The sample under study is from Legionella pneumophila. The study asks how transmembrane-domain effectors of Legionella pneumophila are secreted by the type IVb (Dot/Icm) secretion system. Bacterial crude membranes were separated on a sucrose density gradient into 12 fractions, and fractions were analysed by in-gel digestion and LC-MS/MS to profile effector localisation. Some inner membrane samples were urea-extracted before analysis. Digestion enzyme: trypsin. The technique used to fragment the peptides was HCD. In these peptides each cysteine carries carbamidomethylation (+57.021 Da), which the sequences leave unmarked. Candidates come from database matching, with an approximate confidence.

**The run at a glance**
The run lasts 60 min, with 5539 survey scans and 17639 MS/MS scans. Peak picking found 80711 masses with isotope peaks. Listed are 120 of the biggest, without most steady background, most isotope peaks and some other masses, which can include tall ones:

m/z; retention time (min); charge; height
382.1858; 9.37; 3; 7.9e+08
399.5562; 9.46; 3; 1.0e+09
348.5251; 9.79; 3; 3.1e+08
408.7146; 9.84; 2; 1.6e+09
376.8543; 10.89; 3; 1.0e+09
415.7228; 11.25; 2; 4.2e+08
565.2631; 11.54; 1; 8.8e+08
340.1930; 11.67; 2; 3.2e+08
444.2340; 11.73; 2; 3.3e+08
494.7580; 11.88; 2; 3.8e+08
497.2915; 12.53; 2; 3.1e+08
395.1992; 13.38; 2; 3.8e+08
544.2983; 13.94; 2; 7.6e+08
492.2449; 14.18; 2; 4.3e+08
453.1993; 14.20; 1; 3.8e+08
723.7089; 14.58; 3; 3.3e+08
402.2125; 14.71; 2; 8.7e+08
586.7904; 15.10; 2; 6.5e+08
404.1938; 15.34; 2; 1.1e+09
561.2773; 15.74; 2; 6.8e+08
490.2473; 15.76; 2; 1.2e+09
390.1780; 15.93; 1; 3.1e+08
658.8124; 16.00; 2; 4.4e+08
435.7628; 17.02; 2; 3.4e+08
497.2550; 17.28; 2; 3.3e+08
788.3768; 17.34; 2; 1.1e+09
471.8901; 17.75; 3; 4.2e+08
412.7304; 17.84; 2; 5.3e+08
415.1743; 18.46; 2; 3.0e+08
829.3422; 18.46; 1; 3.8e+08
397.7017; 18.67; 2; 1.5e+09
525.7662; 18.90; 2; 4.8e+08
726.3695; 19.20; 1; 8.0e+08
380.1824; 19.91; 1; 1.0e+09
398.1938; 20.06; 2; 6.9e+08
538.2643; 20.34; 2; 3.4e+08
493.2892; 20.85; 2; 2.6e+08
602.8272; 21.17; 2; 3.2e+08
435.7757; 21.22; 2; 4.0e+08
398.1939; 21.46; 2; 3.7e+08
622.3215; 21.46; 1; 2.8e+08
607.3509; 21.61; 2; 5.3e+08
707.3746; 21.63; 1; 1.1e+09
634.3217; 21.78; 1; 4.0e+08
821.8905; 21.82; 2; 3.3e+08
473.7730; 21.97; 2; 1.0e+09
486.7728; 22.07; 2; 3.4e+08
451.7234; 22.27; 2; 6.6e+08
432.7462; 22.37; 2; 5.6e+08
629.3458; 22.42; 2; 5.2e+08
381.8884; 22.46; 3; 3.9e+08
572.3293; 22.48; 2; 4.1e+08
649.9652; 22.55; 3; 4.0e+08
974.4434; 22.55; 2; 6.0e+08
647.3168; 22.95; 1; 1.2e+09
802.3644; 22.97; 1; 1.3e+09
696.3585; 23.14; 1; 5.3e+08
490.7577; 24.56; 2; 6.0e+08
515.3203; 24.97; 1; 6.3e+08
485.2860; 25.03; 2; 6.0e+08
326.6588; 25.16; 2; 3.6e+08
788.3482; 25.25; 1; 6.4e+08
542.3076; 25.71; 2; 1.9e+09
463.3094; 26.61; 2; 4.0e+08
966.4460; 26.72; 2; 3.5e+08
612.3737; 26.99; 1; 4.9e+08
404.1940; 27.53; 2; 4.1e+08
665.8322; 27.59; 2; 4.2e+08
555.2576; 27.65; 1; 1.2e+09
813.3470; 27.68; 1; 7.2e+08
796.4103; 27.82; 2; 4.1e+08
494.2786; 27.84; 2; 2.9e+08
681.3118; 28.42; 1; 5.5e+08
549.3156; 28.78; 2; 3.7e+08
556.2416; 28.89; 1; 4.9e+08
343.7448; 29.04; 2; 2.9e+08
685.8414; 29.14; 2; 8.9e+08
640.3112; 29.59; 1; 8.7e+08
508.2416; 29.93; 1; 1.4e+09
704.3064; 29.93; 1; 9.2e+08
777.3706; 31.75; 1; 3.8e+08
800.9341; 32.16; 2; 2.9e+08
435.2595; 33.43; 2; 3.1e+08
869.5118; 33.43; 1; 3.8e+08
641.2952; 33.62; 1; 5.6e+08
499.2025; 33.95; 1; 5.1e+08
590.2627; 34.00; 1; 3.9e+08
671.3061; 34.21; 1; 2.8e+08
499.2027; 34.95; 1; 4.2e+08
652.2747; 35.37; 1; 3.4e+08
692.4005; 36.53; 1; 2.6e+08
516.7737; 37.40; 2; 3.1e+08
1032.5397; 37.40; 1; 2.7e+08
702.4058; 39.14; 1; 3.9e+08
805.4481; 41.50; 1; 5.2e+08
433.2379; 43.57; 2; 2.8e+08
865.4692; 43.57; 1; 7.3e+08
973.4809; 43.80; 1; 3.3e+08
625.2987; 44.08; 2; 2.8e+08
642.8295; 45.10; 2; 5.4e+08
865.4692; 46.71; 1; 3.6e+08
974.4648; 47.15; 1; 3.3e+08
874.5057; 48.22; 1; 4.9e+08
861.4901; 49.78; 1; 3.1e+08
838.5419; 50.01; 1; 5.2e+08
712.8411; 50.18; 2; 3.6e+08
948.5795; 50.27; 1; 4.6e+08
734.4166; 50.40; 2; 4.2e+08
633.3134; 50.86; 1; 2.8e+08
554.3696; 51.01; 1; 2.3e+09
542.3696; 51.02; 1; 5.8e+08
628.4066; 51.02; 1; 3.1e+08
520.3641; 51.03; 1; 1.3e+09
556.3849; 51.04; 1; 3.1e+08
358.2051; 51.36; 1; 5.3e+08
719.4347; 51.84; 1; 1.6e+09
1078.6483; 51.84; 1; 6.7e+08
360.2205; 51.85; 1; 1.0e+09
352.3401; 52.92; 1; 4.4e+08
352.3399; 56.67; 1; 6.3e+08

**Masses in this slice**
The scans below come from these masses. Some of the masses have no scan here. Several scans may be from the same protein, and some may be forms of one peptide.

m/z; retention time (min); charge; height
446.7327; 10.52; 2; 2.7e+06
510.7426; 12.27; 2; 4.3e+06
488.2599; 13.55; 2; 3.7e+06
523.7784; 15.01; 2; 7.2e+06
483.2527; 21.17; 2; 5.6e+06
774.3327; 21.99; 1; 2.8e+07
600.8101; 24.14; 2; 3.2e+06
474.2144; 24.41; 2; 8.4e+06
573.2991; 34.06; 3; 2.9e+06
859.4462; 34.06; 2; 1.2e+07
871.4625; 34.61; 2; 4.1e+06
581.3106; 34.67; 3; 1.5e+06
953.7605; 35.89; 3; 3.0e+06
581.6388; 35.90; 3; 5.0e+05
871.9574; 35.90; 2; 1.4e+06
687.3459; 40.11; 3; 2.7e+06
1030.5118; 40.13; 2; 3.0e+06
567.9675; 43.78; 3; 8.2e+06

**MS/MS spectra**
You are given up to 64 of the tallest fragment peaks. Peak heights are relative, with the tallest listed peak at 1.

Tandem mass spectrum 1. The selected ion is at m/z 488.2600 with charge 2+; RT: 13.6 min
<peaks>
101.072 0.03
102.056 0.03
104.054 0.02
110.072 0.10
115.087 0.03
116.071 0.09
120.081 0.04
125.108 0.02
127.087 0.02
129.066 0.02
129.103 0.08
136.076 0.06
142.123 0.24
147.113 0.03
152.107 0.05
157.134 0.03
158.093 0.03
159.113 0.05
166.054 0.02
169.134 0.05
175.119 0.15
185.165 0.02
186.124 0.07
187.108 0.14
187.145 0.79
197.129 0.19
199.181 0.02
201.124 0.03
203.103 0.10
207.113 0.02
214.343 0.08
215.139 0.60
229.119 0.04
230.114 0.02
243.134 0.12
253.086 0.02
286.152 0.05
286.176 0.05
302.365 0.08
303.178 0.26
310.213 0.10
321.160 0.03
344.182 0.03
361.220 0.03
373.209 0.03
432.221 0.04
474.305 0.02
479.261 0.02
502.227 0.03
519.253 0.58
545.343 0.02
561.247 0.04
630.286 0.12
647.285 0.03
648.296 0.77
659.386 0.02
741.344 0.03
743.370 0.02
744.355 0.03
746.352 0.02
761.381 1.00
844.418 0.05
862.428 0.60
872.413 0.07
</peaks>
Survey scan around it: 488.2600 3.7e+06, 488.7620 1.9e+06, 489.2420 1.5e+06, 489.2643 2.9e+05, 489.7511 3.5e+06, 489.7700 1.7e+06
Shortlist:
1. ITIESEQR (0.99)
From: NADH-quinone oxidoreductase subunit I (nuoI, Q5ZRU6)
Assignments: 101.072 [immonium Q], 102.056 [immonium E], 158.093 [y1-NH3], 175.119 [y1], 187.145 [a2], 197.129 [b2-H2O], 215.139 [b2], 243.134 [int. IE], 286.152 [y2-NH3], 303.178 [y2], 310.213 [b3-H2O], 344.182 [int. TIE], 432.221 [y3], 502.227 [y4-NH3], 519.253 [y4], 630.286 [y5-H2O], 648.296 [y5], 743.370 [y6-H2O], 744.355 [y6-NH3], 761.381 [y6], 844.418 [y7-H2O], 862.428 [y7]

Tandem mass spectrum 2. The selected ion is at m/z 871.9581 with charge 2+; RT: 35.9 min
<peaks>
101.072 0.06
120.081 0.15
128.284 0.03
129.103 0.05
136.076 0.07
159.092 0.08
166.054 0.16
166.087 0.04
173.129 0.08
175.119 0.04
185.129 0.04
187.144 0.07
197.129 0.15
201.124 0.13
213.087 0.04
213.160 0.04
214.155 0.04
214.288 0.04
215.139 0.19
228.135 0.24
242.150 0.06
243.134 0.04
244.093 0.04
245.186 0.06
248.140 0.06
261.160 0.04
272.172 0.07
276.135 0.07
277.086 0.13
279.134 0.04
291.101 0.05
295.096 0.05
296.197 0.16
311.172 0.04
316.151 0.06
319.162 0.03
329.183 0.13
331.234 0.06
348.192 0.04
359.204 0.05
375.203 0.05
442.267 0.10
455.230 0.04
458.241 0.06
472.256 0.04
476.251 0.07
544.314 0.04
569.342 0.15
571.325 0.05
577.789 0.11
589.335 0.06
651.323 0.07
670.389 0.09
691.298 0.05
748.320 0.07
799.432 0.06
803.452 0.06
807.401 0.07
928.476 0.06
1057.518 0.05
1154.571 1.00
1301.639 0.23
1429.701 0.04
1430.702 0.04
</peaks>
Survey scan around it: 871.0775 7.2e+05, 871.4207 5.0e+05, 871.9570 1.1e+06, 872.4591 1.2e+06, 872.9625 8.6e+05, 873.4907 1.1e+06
Shortlist:
1. ITVQFPEEQ[+0.9840]TPLSPR (0.99)
From: NADH-quinone oxidoreductase subunit I (nuoI, Q5ZRU6)
Assignments: 101.072 [immonium Q], 120.081 [immonium F], 173.129 [int. TV-CO], 175.119 [y1], 187.144 [a2], 197.129 [b2-H2O], 201.124 [int. TV], 215.139 [b2], 228.135 [int. VQ], 248.140 [int. QF-CO], 272.172 [y2], 276.135 [int. QF], 296.197 [b3-H2O], 311.172 [int. TVQ-H2O], 329.183 [int. TVQ], 359.204 [y3], 375.203 [int. VQF], 442.267 [b4], 472.256 [int. VQFP], 476.251 [int. TVQF], 569.342 [y5], 571.325 [b5-H2O], 577.789 [y10²⁺], 589.335 [b5], 651.323 [y11²⁺], 670.389 [y6], 799.432 [y7], 928.476 [y8], 1057.518 [y9], 1154.571 [y10], 1301.639 [y11], 1429.701 [y12], 1430.702 [y12 isotope]

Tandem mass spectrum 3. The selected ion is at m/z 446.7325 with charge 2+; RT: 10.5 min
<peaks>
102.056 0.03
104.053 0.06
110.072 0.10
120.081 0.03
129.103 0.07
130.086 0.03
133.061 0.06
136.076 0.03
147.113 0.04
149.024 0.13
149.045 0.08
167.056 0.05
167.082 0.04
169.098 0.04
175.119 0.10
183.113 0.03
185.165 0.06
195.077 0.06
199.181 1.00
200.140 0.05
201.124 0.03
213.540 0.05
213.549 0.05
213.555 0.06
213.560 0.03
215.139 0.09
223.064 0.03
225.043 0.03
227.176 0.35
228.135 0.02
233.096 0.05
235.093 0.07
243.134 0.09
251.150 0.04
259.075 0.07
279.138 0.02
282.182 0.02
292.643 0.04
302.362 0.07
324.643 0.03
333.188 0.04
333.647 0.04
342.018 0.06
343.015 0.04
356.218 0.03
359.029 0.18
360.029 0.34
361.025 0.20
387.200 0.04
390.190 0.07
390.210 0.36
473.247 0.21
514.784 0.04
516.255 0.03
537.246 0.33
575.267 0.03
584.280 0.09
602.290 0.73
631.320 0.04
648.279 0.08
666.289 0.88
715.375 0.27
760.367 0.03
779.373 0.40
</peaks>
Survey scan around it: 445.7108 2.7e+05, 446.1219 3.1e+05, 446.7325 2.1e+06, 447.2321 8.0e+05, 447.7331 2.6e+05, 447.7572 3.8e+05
Shortlist:
1. ILEM[+15.9949]GGTR (0.99)
From: DUF2802 domain-containing protein (JBK99_00785, A0AAN5T9W2)
Assignments: 102.056 [immonium E], 104.053 [immonium M], 175.119 [y1], 199.181 [a2], 215.139 [int. LE-CO], 227.176 [b2], 243.134 [int. LE], 324.643 [y6-H2O²⁺], 333.188 [y3], 333.647 [y6²⁺], 356.218 [b3], 390.190 [y7²⁺], 390.210 [y4], 473.247 [y5-CH4SO], 537.246 [y5], 602.290 [y6-CH4SO], 648.279 [y6-H2O], 666.289 [y6], 715.375 [y7-CH4SO], 779.373 [y7]

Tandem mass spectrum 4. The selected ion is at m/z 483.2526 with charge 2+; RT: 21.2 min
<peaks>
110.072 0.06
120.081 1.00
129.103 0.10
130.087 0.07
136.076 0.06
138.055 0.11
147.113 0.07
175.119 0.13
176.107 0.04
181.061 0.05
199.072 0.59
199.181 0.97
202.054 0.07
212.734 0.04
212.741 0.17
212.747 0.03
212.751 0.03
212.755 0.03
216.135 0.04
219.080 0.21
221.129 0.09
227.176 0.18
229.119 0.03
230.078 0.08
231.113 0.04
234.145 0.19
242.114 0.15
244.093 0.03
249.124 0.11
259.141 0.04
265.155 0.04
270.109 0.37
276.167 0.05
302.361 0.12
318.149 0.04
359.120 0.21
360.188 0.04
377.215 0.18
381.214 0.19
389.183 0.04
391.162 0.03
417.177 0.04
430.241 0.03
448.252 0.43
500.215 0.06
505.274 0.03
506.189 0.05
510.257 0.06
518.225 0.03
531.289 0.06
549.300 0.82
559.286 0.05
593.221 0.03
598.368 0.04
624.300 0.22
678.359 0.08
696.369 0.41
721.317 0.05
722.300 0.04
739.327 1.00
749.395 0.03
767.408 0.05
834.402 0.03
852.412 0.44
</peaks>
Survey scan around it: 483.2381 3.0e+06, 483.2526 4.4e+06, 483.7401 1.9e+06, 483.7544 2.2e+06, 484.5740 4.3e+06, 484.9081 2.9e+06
Shortlist:
1. LLDNEFSK (0.99)
From: Bestrophin, RFP-TM, chloride channel (JBJ86_13445, A0AAN5T1N3)
Assignments: 120.081 [immonium F], 129.103 [y1-H2O], 130.087 [y1-NH3], 147.113 [y1], 199.181 [a2], 216.135 [y2-H2O], 227.176 [b2], 229.119 [int. LD], 230.078 [int. DN], 234.145 [y2], 244.093 [int. NE], 359.120 [int. DNE], 381.214 [y3], 391.162 [int. NEF], 506.189 [int. DNEF], 510.257 [y4], 624.300 [y5], 721.317 [y6-H2O], 722.300 [y6-NH3], 739.327 [y6], 834.402 [y7-H2O], 852.412 [y7]

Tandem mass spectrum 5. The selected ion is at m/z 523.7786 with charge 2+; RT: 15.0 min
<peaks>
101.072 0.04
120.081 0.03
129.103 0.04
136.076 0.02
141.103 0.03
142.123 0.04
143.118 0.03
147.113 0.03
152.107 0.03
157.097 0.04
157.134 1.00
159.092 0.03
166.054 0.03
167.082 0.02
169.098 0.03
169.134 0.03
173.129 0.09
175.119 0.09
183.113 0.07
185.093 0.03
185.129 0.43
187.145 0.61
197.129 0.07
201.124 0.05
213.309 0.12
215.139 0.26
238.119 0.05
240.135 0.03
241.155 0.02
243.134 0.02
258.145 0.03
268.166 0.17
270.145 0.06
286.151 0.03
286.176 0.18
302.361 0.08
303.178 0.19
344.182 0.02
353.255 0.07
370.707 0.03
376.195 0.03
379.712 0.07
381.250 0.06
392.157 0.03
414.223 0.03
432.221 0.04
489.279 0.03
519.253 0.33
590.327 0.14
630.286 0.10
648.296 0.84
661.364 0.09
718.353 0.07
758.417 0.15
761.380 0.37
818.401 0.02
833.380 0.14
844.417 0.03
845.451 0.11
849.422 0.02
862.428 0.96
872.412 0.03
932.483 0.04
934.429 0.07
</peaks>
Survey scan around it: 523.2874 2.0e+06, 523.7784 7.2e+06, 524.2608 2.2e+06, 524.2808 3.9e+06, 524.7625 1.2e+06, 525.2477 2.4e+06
Against scan 1, the neutral mass is about 71.04 Da heavier. Shared peaks include that scan's y1, y2, y3, y4, y5, y6 and y7. Shifted by that mass: that scan's b2 to 286.176 (b3 here).
Shortlist:
1. AITIESEQR (0.99)
From: NADH-quinone oxidoreductase subunit I (nuoI, Q5ZRU6)
Assignments: 101.072 [immonium Q], 157.134 [a2], 175.119 [y1], 185.129 [b2], 187.145 [int. IT-CO], 197.129 [int. IT-H2O], 215.139 [int. IT], 243.134 [int. IE], 268.166 [b3-H2O], 286.151 [y2-NH3], 286.176 [b3], 303.178 [y2], 344.182 [int. TIE], 381.250 [b4-H2O], 432.221 [y3], 519.253 [y4], 630.286 [y5-H2O], 648.296 [y5], 761.380 [y6], 844.417 [y7-H2O], 862.428 [y7]

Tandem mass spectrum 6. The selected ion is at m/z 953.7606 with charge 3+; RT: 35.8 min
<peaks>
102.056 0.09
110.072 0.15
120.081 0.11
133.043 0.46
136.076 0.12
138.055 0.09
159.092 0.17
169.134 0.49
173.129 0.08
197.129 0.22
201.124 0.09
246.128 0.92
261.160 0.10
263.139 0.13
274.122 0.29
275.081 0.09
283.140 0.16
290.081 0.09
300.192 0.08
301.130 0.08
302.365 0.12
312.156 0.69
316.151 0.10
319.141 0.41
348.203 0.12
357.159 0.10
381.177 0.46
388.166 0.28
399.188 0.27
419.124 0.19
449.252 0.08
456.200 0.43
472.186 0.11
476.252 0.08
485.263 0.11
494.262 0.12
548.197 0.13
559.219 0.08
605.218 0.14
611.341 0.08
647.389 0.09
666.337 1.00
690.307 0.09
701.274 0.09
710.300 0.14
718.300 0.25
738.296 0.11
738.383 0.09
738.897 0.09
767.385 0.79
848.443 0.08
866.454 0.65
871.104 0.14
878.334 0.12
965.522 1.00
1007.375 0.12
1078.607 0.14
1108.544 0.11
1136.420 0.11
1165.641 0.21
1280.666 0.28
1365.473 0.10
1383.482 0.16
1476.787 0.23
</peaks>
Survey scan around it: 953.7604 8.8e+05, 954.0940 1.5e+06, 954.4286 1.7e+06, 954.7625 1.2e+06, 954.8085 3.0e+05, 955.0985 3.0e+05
Shortlist:
1. CINCGLCEESCPVDSIVVTPIHHY (0.99)
From: NADH-quinone oxidoreductase subunit I (nuoI, Q5ZRU6)
Assignments: 102.056 [immonium E], 110.072 [immonium H], 133.043 [a1], 136.076 [immonium Y], 169.134 [int. PV-CO], 173.129 [int. SI-CO], 197.129 [int. PV], 201.124 [int. SI], 246.128 [a2], 274.122 [b2], 275.081 [int. NC], 290.081 [int. CE], 300.192 [int. SIV], 301.130 [y2-H2O], 312.156 [int. PVD], 316.151 [int. DSI], 319.141 [y2], 348.203 [int. PIH], 357.159 [int. CPV], 388.166 [b3], 399.188 [int. PVDS], 419.124 [int. CEE], 449.252 [int. TPIH], 456.200 [y3], 472.186 [int. CPVD], 485.263 [int. PIHH], 548.197 [b4], 605.218 [b5], 611.341 [int. PVDSIV], 666.337 [y5], 690.307 [a6], 701.274 [b6-NH3], 718.300 [b6], 738.897 [y13²⁺], 767.385 [y6], 848.443 [y7-H2O], 866.454 [y7], 878.334 [b7], 965.522 [y8], 1007.375 [b8], 1078.607 [y9], 1136.420 [b9], 1165.641 [y10], 1280.666 [y11], 1365.473 [b11-H2O], 1383.482 [b11], 1476.787 [y13]

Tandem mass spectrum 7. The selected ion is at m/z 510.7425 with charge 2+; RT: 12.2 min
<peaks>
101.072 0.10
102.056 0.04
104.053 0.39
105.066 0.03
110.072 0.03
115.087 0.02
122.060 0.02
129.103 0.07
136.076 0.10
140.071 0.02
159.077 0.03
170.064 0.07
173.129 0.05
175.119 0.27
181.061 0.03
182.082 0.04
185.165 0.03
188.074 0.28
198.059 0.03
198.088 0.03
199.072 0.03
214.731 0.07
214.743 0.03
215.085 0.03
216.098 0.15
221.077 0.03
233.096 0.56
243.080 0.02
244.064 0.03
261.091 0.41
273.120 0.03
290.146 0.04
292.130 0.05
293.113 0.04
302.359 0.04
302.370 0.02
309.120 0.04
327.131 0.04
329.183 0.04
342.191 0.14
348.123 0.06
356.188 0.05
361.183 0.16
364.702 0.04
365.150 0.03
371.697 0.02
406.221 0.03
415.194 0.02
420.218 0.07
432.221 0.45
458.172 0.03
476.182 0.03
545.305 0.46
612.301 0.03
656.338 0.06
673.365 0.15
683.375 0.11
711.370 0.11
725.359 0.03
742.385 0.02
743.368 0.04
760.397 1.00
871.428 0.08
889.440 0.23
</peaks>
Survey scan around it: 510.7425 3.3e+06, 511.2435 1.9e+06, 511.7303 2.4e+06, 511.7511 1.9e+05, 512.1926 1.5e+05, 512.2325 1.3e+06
Shortlist:
1. MESQLAADR (0.99)
From: NADH-quinone oxidoreductase subunit I (nuoI, Q5ZRU6)
Assignments: 101.072 [immonium Q], 102.056 [immonium E], 104.053 [immonium M], 175.119 [y1], 198.088 [int. SQ-H2O], 216.098 [int. SQ], 233.096 [a2], 243.080 [b2-H2O], 261.091 [b2], 273.120 [y2-NH3], 290.146 [y2], 329.183 [int. SQL], 348.123 [b3], 361.183 [y3], 371.697 [y7-H2O²⁺], 415.194 [y4-NH3], 432.221 [y4], 458.172 [b4-H2O], 476.182 [b4], 545.305 [y5], 656.338 [y6-NH3], 673.365 [y6], 742.385 [y7-H2O], 743.368 [y7-NH3], 760.397 [y7], 871.428 [y8-H2O], 889.440 [y8]

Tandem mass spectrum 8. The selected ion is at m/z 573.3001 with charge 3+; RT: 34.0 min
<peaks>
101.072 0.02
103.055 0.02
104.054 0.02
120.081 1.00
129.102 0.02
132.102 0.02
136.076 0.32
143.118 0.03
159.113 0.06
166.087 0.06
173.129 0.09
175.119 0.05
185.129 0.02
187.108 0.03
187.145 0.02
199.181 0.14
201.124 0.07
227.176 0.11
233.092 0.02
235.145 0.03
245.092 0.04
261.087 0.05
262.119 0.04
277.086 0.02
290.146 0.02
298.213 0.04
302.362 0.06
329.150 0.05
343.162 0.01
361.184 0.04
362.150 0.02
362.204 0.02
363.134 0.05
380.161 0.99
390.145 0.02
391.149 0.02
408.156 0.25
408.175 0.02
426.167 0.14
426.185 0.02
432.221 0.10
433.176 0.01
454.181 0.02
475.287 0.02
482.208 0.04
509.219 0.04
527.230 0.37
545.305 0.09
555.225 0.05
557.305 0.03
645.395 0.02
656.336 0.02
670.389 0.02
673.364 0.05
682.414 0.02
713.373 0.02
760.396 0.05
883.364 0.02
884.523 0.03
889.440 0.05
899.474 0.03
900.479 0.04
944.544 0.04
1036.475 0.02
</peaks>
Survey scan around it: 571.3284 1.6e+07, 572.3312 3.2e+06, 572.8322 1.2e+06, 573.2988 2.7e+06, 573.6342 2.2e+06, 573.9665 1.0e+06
Compared with scan 7, this peptide measures about 697.41 Da heavier. Shared peaks include scan 7's y1, y2, y3, y4, y5, y6, y7 and y8.
Shortlist:
1. LLAVGDLM[+15.9949]ESQLAADR (0.99)
From: NADH-quinone oxidoreductase subunit I (nuoI, Q5ZRU6)
Assignments: 101.072 [immonium Q], 104.054 [immonium M], 175.119 [y1], 199.181 [a2], 227.176 [b2], 290.146 [y2], 298.213 [b3], 361.184 [y3], 432.221 [y4], 545.305 [y5], 656.336 [y6-NH3], 673.364 [y6], 682.414 [b7], 760.396 [y7], 889.440 [y8], 1036.475 [y9]

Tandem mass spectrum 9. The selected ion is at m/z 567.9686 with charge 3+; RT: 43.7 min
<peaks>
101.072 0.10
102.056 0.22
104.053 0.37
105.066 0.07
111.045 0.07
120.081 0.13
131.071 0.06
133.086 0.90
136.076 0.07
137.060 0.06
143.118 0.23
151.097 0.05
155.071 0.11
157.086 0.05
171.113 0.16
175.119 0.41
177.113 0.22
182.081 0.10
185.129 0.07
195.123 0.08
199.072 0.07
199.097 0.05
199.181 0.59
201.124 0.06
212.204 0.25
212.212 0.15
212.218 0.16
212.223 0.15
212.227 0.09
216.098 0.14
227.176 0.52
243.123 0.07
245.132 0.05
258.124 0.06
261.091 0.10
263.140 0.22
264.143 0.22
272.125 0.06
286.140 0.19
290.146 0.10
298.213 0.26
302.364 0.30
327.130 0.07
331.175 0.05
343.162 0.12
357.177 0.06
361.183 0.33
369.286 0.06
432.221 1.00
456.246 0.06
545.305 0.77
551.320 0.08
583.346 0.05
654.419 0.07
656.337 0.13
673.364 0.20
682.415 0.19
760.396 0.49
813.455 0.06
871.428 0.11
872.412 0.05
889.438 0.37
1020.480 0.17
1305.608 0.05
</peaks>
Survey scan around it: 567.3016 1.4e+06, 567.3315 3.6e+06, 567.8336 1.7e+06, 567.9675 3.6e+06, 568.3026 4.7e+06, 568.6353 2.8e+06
Against scan 8, the neutral mass is about 15.99 Da lighter. Recurring here: that scan's y1, y2, y3, y4, y5, y6, y7 and y8. Moved by the same mass: scan 8's y9 to 1020.480.
Shortlist:
1. LLAVGDLMESQLAADR (0.99)
From: NADH-quinone oxidoreductase subunit I (nuoI, Q5ZRU6)
Assignments: 101.072 [immonium Q], 102.056 [immonium E], 104.053 [immonium M], 143.118 [int. AV-CO], 171.113 [int. AV], 175.119 [y1], 185.129 [int. LA], 199.181 [a2], 216.098 [int. SQ], 227.176 [b2], 245.132 [int. LM], 261.091 [int. ME], 272.125 [int. VGD], 286.140 [int. GDL], 290.146 [y2], 298.213 [b3], 343.162 [int. AVGD], 361.183 [y3], 432.221 [y4], 545.305 [y5], 551.320 [b6-H2O], 654.419 [a7], 656.337 [y6-NH3], 673.364 [y6], 682.415 [b7], 760.396 [y7], 813.455 [b8], 871.428 [y8-H2O], 872.412 [y8-NH3], 889.438 [y8], 1020.480 [y9], 1305.608 [y12]

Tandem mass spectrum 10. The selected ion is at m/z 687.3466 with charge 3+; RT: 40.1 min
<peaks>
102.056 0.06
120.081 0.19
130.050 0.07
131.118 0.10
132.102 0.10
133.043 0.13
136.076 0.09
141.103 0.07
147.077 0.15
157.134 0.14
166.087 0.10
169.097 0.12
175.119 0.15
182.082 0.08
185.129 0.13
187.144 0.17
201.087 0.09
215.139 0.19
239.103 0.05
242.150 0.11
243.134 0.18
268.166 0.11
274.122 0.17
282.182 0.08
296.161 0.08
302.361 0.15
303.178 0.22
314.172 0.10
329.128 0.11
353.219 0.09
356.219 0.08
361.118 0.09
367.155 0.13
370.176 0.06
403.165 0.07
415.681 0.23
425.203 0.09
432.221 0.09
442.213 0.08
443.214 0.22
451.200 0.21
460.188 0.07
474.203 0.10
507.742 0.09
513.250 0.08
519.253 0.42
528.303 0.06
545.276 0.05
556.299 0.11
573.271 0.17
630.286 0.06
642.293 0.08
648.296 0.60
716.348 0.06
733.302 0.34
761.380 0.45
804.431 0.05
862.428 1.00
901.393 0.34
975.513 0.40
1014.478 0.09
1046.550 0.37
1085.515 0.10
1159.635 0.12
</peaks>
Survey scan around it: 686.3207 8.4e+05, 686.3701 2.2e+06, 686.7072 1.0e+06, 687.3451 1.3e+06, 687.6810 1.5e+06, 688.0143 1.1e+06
Against scan 5, the neutral mass is about 1013.48 Da heavier. Shared peaks include scan 5's y1, y2, y3, y4, y5, y6 and y7.
Shortlist:
1. LCEAVCPALAITIESEQR (0.99)
From: NADH-quinone oxidoreductase subunit I (nuoI, Q5ZRU6)
Assignments: 102.056 [immonium E], 133.043 [immonium C(cam)], 141.103 [int. PA-CO], 157.134 [int. AL-CO], 169.097 [int. PA], 175.119 [y1], 185.129 [int. AL], 187.144 [int. IT-CO], 201.087 [int. EA], 215.139 [int. IT], 243.134 [int. IE], 274.122 [b2], 282.182 [int. PAL], 303.178 [y2], 329.128 [int. CPA], 353.219 [int. PALA], 361.118 [int. CEA], 403.165 [b3], 432.221 [y3], 442.213 [int. CPAL], 460.188 [int. CEAV], 474.203 [b4], 519.253 [y4], 545.276 [a5], 573.271 [b5], 630.286 [y5-H2O], 648.296 [y5], 733.302 [b6], 761.380 [y6], 862.428 [y7], 901.393 [b8], 975.513 [y8], 1014.478 [b9], 1046.550 [y9], 1085.515 [b10], 1159.635 [y10]

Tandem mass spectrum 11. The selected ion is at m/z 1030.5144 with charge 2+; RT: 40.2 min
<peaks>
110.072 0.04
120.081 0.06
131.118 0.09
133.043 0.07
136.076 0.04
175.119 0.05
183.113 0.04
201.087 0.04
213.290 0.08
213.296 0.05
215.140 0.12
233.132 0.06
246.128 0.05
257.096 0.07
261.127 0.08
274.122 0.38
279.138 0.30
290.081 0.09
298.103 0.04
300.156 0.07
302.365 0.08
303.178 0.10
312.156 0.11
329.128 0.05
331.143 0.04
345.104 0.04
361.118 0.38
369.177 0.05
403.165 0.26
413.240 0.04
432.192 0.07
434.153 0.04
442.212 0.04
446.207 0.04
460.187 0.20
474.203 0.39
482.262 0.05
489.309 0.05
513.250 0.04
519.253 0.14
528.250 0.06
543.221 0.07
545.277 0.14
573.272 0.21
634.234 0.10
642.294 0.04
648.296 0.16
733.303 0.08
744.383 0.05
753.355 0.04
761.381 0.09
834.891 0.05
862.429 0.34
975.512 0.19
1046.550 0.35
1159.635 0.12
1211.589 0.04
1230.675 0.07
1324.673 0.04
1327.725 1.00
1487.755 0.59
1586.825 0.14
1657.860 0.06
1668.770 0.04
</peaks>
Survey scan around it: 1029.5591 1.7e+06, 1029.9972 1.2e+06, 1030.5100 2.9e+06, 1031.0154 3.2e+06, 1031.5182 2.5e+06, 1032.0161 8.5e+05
Same neutral mass as scan 10, at another charge and at about the same time. Shared peaks include that scan's y2, y4, y5, y6, y7, y8, y9 and y10.
Shortlist:
1. LCEAVCPALAITIESEQR (0.99)
From: NADH-quinone oxidoreductase subunit I (nuoI, Q5ZRU6)
Assignments: 133.043 [immonium C(cam)], 175.119 [y1], 201.087 [int. EA], 215.140 [int. IT], 246.128 [a2], 274.122 [b2], 290.081 [int. CE], 300.156 [int. EAV], 303.178 [y2], 329.128 [int. CPA], 331.143 [int. AVC], 361.118 [int. CEA], 403.165 [b3], 442.212 [int. CPAL], 446.207 [a4], 460.187 [int. CEAV], 474.203 [b4], 519.253 [y4], 545.277 [a5], 573.272 [b5], 648.296 [y5], 733.303 [b6], 744.383 [y13²⁺], 761.381 [y6], 862.429 [y7], 975.512 [y8], 1046.550 [y9], 1159.635 [y10], 1230.675 [y11], 1327.725 [y12], 1487.755 [y13], 1586.825 [y14], 1657.860 [y15]

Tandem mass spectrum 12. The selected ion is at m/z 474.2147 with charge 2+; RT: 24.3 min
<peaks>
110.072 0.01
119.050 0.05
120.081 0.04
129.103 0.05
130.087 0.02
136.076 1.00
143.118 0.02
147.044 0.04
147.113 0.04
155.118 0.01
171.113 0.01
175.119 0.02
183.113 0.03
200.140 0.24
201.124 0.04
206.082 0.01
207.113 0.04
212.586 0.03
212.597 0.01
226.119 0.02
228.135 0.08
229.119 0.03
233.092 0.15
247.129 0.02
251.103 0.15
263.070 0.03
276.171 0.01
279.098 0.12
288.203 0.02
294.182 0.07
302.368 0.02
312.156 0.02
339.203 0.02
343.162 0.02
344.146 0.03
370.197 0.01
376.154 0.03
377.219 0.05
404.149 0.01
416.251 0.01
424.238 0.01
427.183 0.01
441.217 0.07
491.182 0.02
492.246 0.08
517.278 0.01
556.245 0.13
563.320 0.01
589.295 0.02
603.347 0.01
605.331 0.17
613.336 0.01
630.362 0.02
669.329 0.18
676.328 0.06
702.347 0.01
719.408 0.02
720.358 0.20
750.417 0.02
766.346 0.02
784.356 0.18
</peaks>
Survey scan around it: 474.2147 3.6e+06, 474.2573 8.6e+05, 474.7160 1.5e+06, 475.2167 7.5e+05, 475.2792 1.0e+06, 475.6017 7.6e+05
Shortlist:
1. YDIDM[+15.9949]FK (0.99)
From: NADH-quinone oxidoreductase subunit I (nuoI, Q5ZRU6)
Assignments: 120.081 [immonium F], 129.103 [y1-H2O], 130.087 [y1-NH3], 136.076 [immonium Y], 147.113 [y1], 201.124 [int. DI-CO], 229.119 [int. DI], 251.103 [a2], 263.070 [int. DM[+15.9949]], 276.171 [y2-H2O], 279.098 [b2], 294.182 [y2], 344.146 [int. DID], 376.154 [int. IDM[+15.9949]], 377.219 [y3-CH4SO], 441.217 [y3], 491.182 [int. DIDM[+15.9949]], 492.246 [y4-CH4SO], 556.245 [y4], 605.331 [y5-CH4SO], 669.329 [y5], 720.358 [y6-CH4SO], 766.346 [y6-H2O], 784.356 [y6]

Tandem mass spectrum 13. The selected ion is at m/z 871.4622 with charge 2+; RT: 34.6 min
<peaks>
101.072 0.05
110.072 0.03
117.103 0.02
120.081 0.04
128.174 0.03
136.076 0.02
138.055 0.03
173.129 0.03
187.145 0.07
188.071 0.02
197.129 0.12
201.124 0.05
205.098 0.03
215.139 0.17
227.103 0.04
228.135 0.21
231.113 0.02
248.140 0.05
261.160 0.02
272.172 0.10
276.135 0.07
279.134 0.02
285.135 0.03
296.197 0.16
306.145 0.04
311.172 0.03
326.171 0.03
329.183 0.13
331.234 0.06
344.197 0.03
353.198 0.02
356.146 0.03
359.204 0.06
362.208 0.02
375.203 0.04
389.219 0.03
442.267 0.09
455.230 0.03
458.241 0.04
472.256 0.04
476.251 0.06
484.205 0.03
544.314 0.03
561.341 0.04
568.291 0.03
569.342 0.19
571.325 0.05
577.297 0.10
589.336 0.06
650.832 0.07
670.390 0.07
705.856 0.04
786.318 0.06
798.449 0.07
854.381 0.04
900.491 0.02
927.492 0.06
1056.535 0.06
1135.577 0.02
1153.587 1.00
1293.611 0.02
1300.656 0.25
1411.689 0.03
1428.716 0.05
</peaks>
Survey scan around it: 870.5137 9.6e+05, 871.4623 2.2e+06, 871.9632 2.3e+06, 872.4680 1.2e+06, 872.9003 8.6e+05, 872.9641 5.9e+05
Against scan 2, the neutral mass is about 0.99 Da lighter. The peaks in common include scan 2's b2, b4, b5, y2, y3, y5 and y6. Moved by the same mass, divided by the ion's charge: that scan's y7 to 798.449, y8 to 927.492, y9 to 1056.535, y10 to 1153.587, y10²⁺ to 577.297.
Shortlist:
1. ITVQFPEEQTPLSPR (0.99)
From: NADH-quinone oxidoreductase subunit I (nuoI, Q5ZRU6)
Assignments: 101.072 [immonium Q], 120.081 [immonium F], 173.129 [int. TV-CO], 187.145 [a2], 197.129 [b2-H2O], 201.124 [int. TV], 215.139 [b2], 227.103 [int. PE], 228.135 [int. VQ], 248.140 [int. QF-CO], 272.172 [y2], 276.135 [int. QF], 296.197 [b3-H2O], 311.172 [int. TVQ-H2O], 329.183 [int. TVQ], 356.146 [int. PEE], 359.204 [y3], 375.203 [int. VQF], 442.267 [b4], 472.256 [int. VQFP], 476.251 [int. TVQF], 484.205 [int. PEEQ], 561.341 [a5], 568.291 [y10-H2O²⁺], 569.342 [y5], 571.325 [b5-H2O], 577.297 [y10²⁺], 589.336 [b5], 650.832 [y11²⁺], 670.390 [y6], 705.856 [y12-H2O²⁺], 798.449 [y7], 927.492 [y8], 1056.535 [y9], 1135.577 [y10-H2O], 1153.587 [y10], 1300.656 [y11], 1411.689 [y12-NH3], 1428.716 [y12]

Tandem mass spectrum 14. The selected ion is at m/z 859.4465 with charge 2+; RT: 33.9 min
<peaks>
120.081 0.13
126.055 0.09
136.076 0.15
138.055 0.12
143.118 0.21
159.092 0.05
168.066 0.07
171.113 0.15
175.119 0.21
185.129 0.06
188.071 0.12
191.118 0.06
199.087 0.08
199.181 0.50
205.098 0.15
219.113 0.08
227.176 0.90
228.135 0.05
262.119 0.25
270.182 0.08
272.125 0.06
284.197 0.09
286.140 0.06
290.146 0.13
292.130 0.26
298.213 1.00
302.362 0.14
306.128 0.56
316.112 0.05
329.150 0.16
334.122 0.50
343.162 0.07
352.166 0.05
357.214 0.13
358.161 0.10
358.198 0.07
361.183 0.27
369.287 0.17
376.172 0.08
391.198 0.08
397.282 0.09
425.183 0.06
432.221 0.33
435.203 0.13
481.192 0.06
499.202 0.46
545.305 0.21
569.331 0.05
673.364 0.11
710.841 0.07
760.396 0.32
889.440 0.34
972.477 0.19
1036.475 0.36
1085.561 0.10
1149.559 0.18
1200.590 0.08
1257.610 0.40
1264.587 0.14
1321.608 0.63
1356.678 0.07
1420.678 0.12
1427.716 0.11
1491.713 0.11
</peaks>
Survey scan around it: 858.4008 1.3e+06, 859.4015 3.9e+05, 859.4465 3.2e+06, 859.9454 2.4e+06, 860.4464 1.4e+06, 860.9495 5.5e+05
The same neutral mass as scan 8, in a different charge state and at about the same time. The peaks in common include that scan's y2, y3, y4, y5, y6, y7, y8 and y9.
Shortlist:
1. LLAVGDLM[+15.9949]ESQLAADR (0.99)
From: NADH-quinone oxidoreductase subunit I (nuoI, Q5ZRU6)
Assignments: 143.118 [int. AV-CO], 171.113 [int. AV], 175.119 [y1], 185.129 [int. LA], 199.181 [a2], 227.176 [b2], 228.135 [int. AVG], 272.125 [int. VGD], 284.197 [int. LAV], 286.140 [int. GDL], 290.146 [y2], 298.213 [b3], 343.162 [int. AVGD], 361.183 [y3], 369.287 [a4], 397.282 [b4], 432.221 [y4], 545.305 [y5], 569.331 [b6], 673.364 [y6], 710.841 [y13²⁺], 760.396 [y7], 889.440 [y8], 972.477 [y9-CH4SO], 1036.475 [y9], 1085.561 [y10-CH4SO], 1149.559 [y10], 1200.590 [y11-CH4SO], 1257.610 [y12-CH4SO], 1264.587 [y11], 1321.608 [y12], 1356.678 [y13-CH4SO], 1420.678 [y13], 1427.716 [y14-CH4SO], 1491.713 [y14]

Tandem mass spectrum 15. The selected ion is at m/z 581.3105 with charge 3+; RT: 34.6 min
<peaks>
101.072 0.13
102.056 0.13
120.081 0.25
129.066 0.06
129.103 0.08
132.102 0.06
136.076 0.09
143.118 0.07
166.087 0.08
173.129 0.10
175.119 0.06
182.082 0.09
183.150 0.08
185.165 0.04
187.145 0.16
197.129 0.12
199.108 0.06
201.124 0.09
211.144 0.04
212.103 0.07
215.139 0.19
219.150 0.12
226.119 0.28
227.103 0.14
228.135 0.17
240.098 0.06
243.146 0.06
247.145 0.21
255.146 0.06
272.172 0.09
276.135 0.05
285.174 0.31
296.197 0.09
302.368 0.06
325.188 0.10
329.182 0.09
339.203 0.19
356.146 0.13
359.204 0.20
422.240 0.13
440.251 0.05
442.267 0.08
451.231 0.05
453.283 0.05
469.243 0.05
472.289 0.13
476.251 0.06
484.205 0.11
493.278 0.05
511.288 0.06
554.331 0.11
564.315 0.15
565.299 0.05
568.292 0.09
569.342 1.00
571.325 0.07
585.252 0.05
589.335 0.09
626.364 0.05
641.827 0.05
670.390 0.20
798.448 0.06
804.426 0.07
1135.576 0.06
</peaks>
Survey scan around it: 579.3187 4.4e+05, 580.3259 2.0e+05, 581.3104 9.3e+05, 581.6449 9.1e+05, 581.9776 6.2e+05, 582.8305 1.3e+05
Same neutral mass as scan 13, at another charge and at about the same time. Shared peaks include scan 13's b2, b4, b5, y2, y3, y5, y6 and y7.
Shortlist:
1. ITVQFPEEQTPLSPR (0.99)
From: NADH-quinone oxidoreductase subunit I (nuoI, Q5ZRU6)
Assignments: 101.072 [immonium Q], 102.056 [immonium E], 120.081 [immonium F], 173.129 [int. TV-CO], 175.119 [y1], 183.150 [int. PL-CO], 187.145 [a2], 197.129 [b2-H2O], 199.108 [int. TP], 201.124 [int. TV], 211.144 [int. PL], 215.139 [b2], 227.103 [int. PE], 228.135 [y4-NH3²⁺], 255.146 [y2-NH3], 272.172 [y2], 276.135 [int. QF], 285.174 [y5²⁺], 296.197 [b3-H2O], 329.182 [int. TVQ], 356.146 [int. PEE], 359.204 [y3], 440.251 [int. QTPL], 442.267 [b4], 472.289 [y4], 476.251 [int. TVQF], 484.205 [int. PEEQ], 568.292 [y10-H2O²⁺], 569.342 [y5], 571.325 [b5-H2O], 585.252 [int. PEEQT], 589.335 [b5], 641.827 [y11-H2O²⁺], 670.390 [y6], 798.448 [y7], 1135.576 [y10-H2O]

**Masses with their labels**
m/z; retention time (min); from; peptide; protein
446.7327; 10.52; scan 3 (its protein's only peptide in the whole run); ILEM[+15.9949]GGTR; DUF2802 domain-containing protein (A0AAN5T9W2) (rests on one peptide)
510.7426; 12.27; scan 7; MESQLAADR; nuoI
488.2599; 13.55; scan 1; ITIESEQR; nuoI
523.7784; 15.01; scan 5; AITIESEQR; nuoI
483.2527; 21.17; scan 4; LLDNEFSK; Bestrophin, RFP-TM, chloride channel (A0AAN5T1N3)
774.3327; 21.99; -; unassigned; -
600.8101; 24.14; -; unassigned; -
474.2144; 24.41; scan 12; YDIDM[+15.9949]FK; nuoI
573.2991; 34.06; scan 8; LLAVGDLM[+15.9949]ESQLAADR; nuoI
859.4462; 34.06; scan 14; LLAVGDLM[+15.9949]ESQLAADR; nuoI
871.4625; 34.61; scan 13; ITVQFPEEQTPLSPR; nuoI
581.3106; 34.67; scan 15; ITVQFPEEQTPLSPR; nuoI
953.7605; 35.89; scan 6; CINCGLCEESCPVDSIVVTPIHHY; nuoI
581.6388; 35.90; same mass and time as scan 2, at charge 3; ITVQFPEEQ[+0.9840]TPLSPR; nuoI
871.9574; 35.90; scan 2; ITVQFPEEQ[+0.9840]TPLSPR; nuoI
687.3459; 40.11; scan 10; LCEAVCPALAITIESEQR; nuoI
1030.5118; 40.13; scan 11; LCEAVCPALAITIESEQR; nuoI
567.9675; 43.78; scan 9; LLAVGDLMESQLAADR; nuoI

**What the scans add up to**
- Scans 1, 2, 5, 6, 7, 8, 9, 10, 11, 12, 13, 14 and 15: 8 peptides of NADH-quinone oxidoreductase subunit I (nuoI, Q5ZRU6). These scans cover residues 36-50, 72-89, 99-129 and 144-159 of its 166 residues.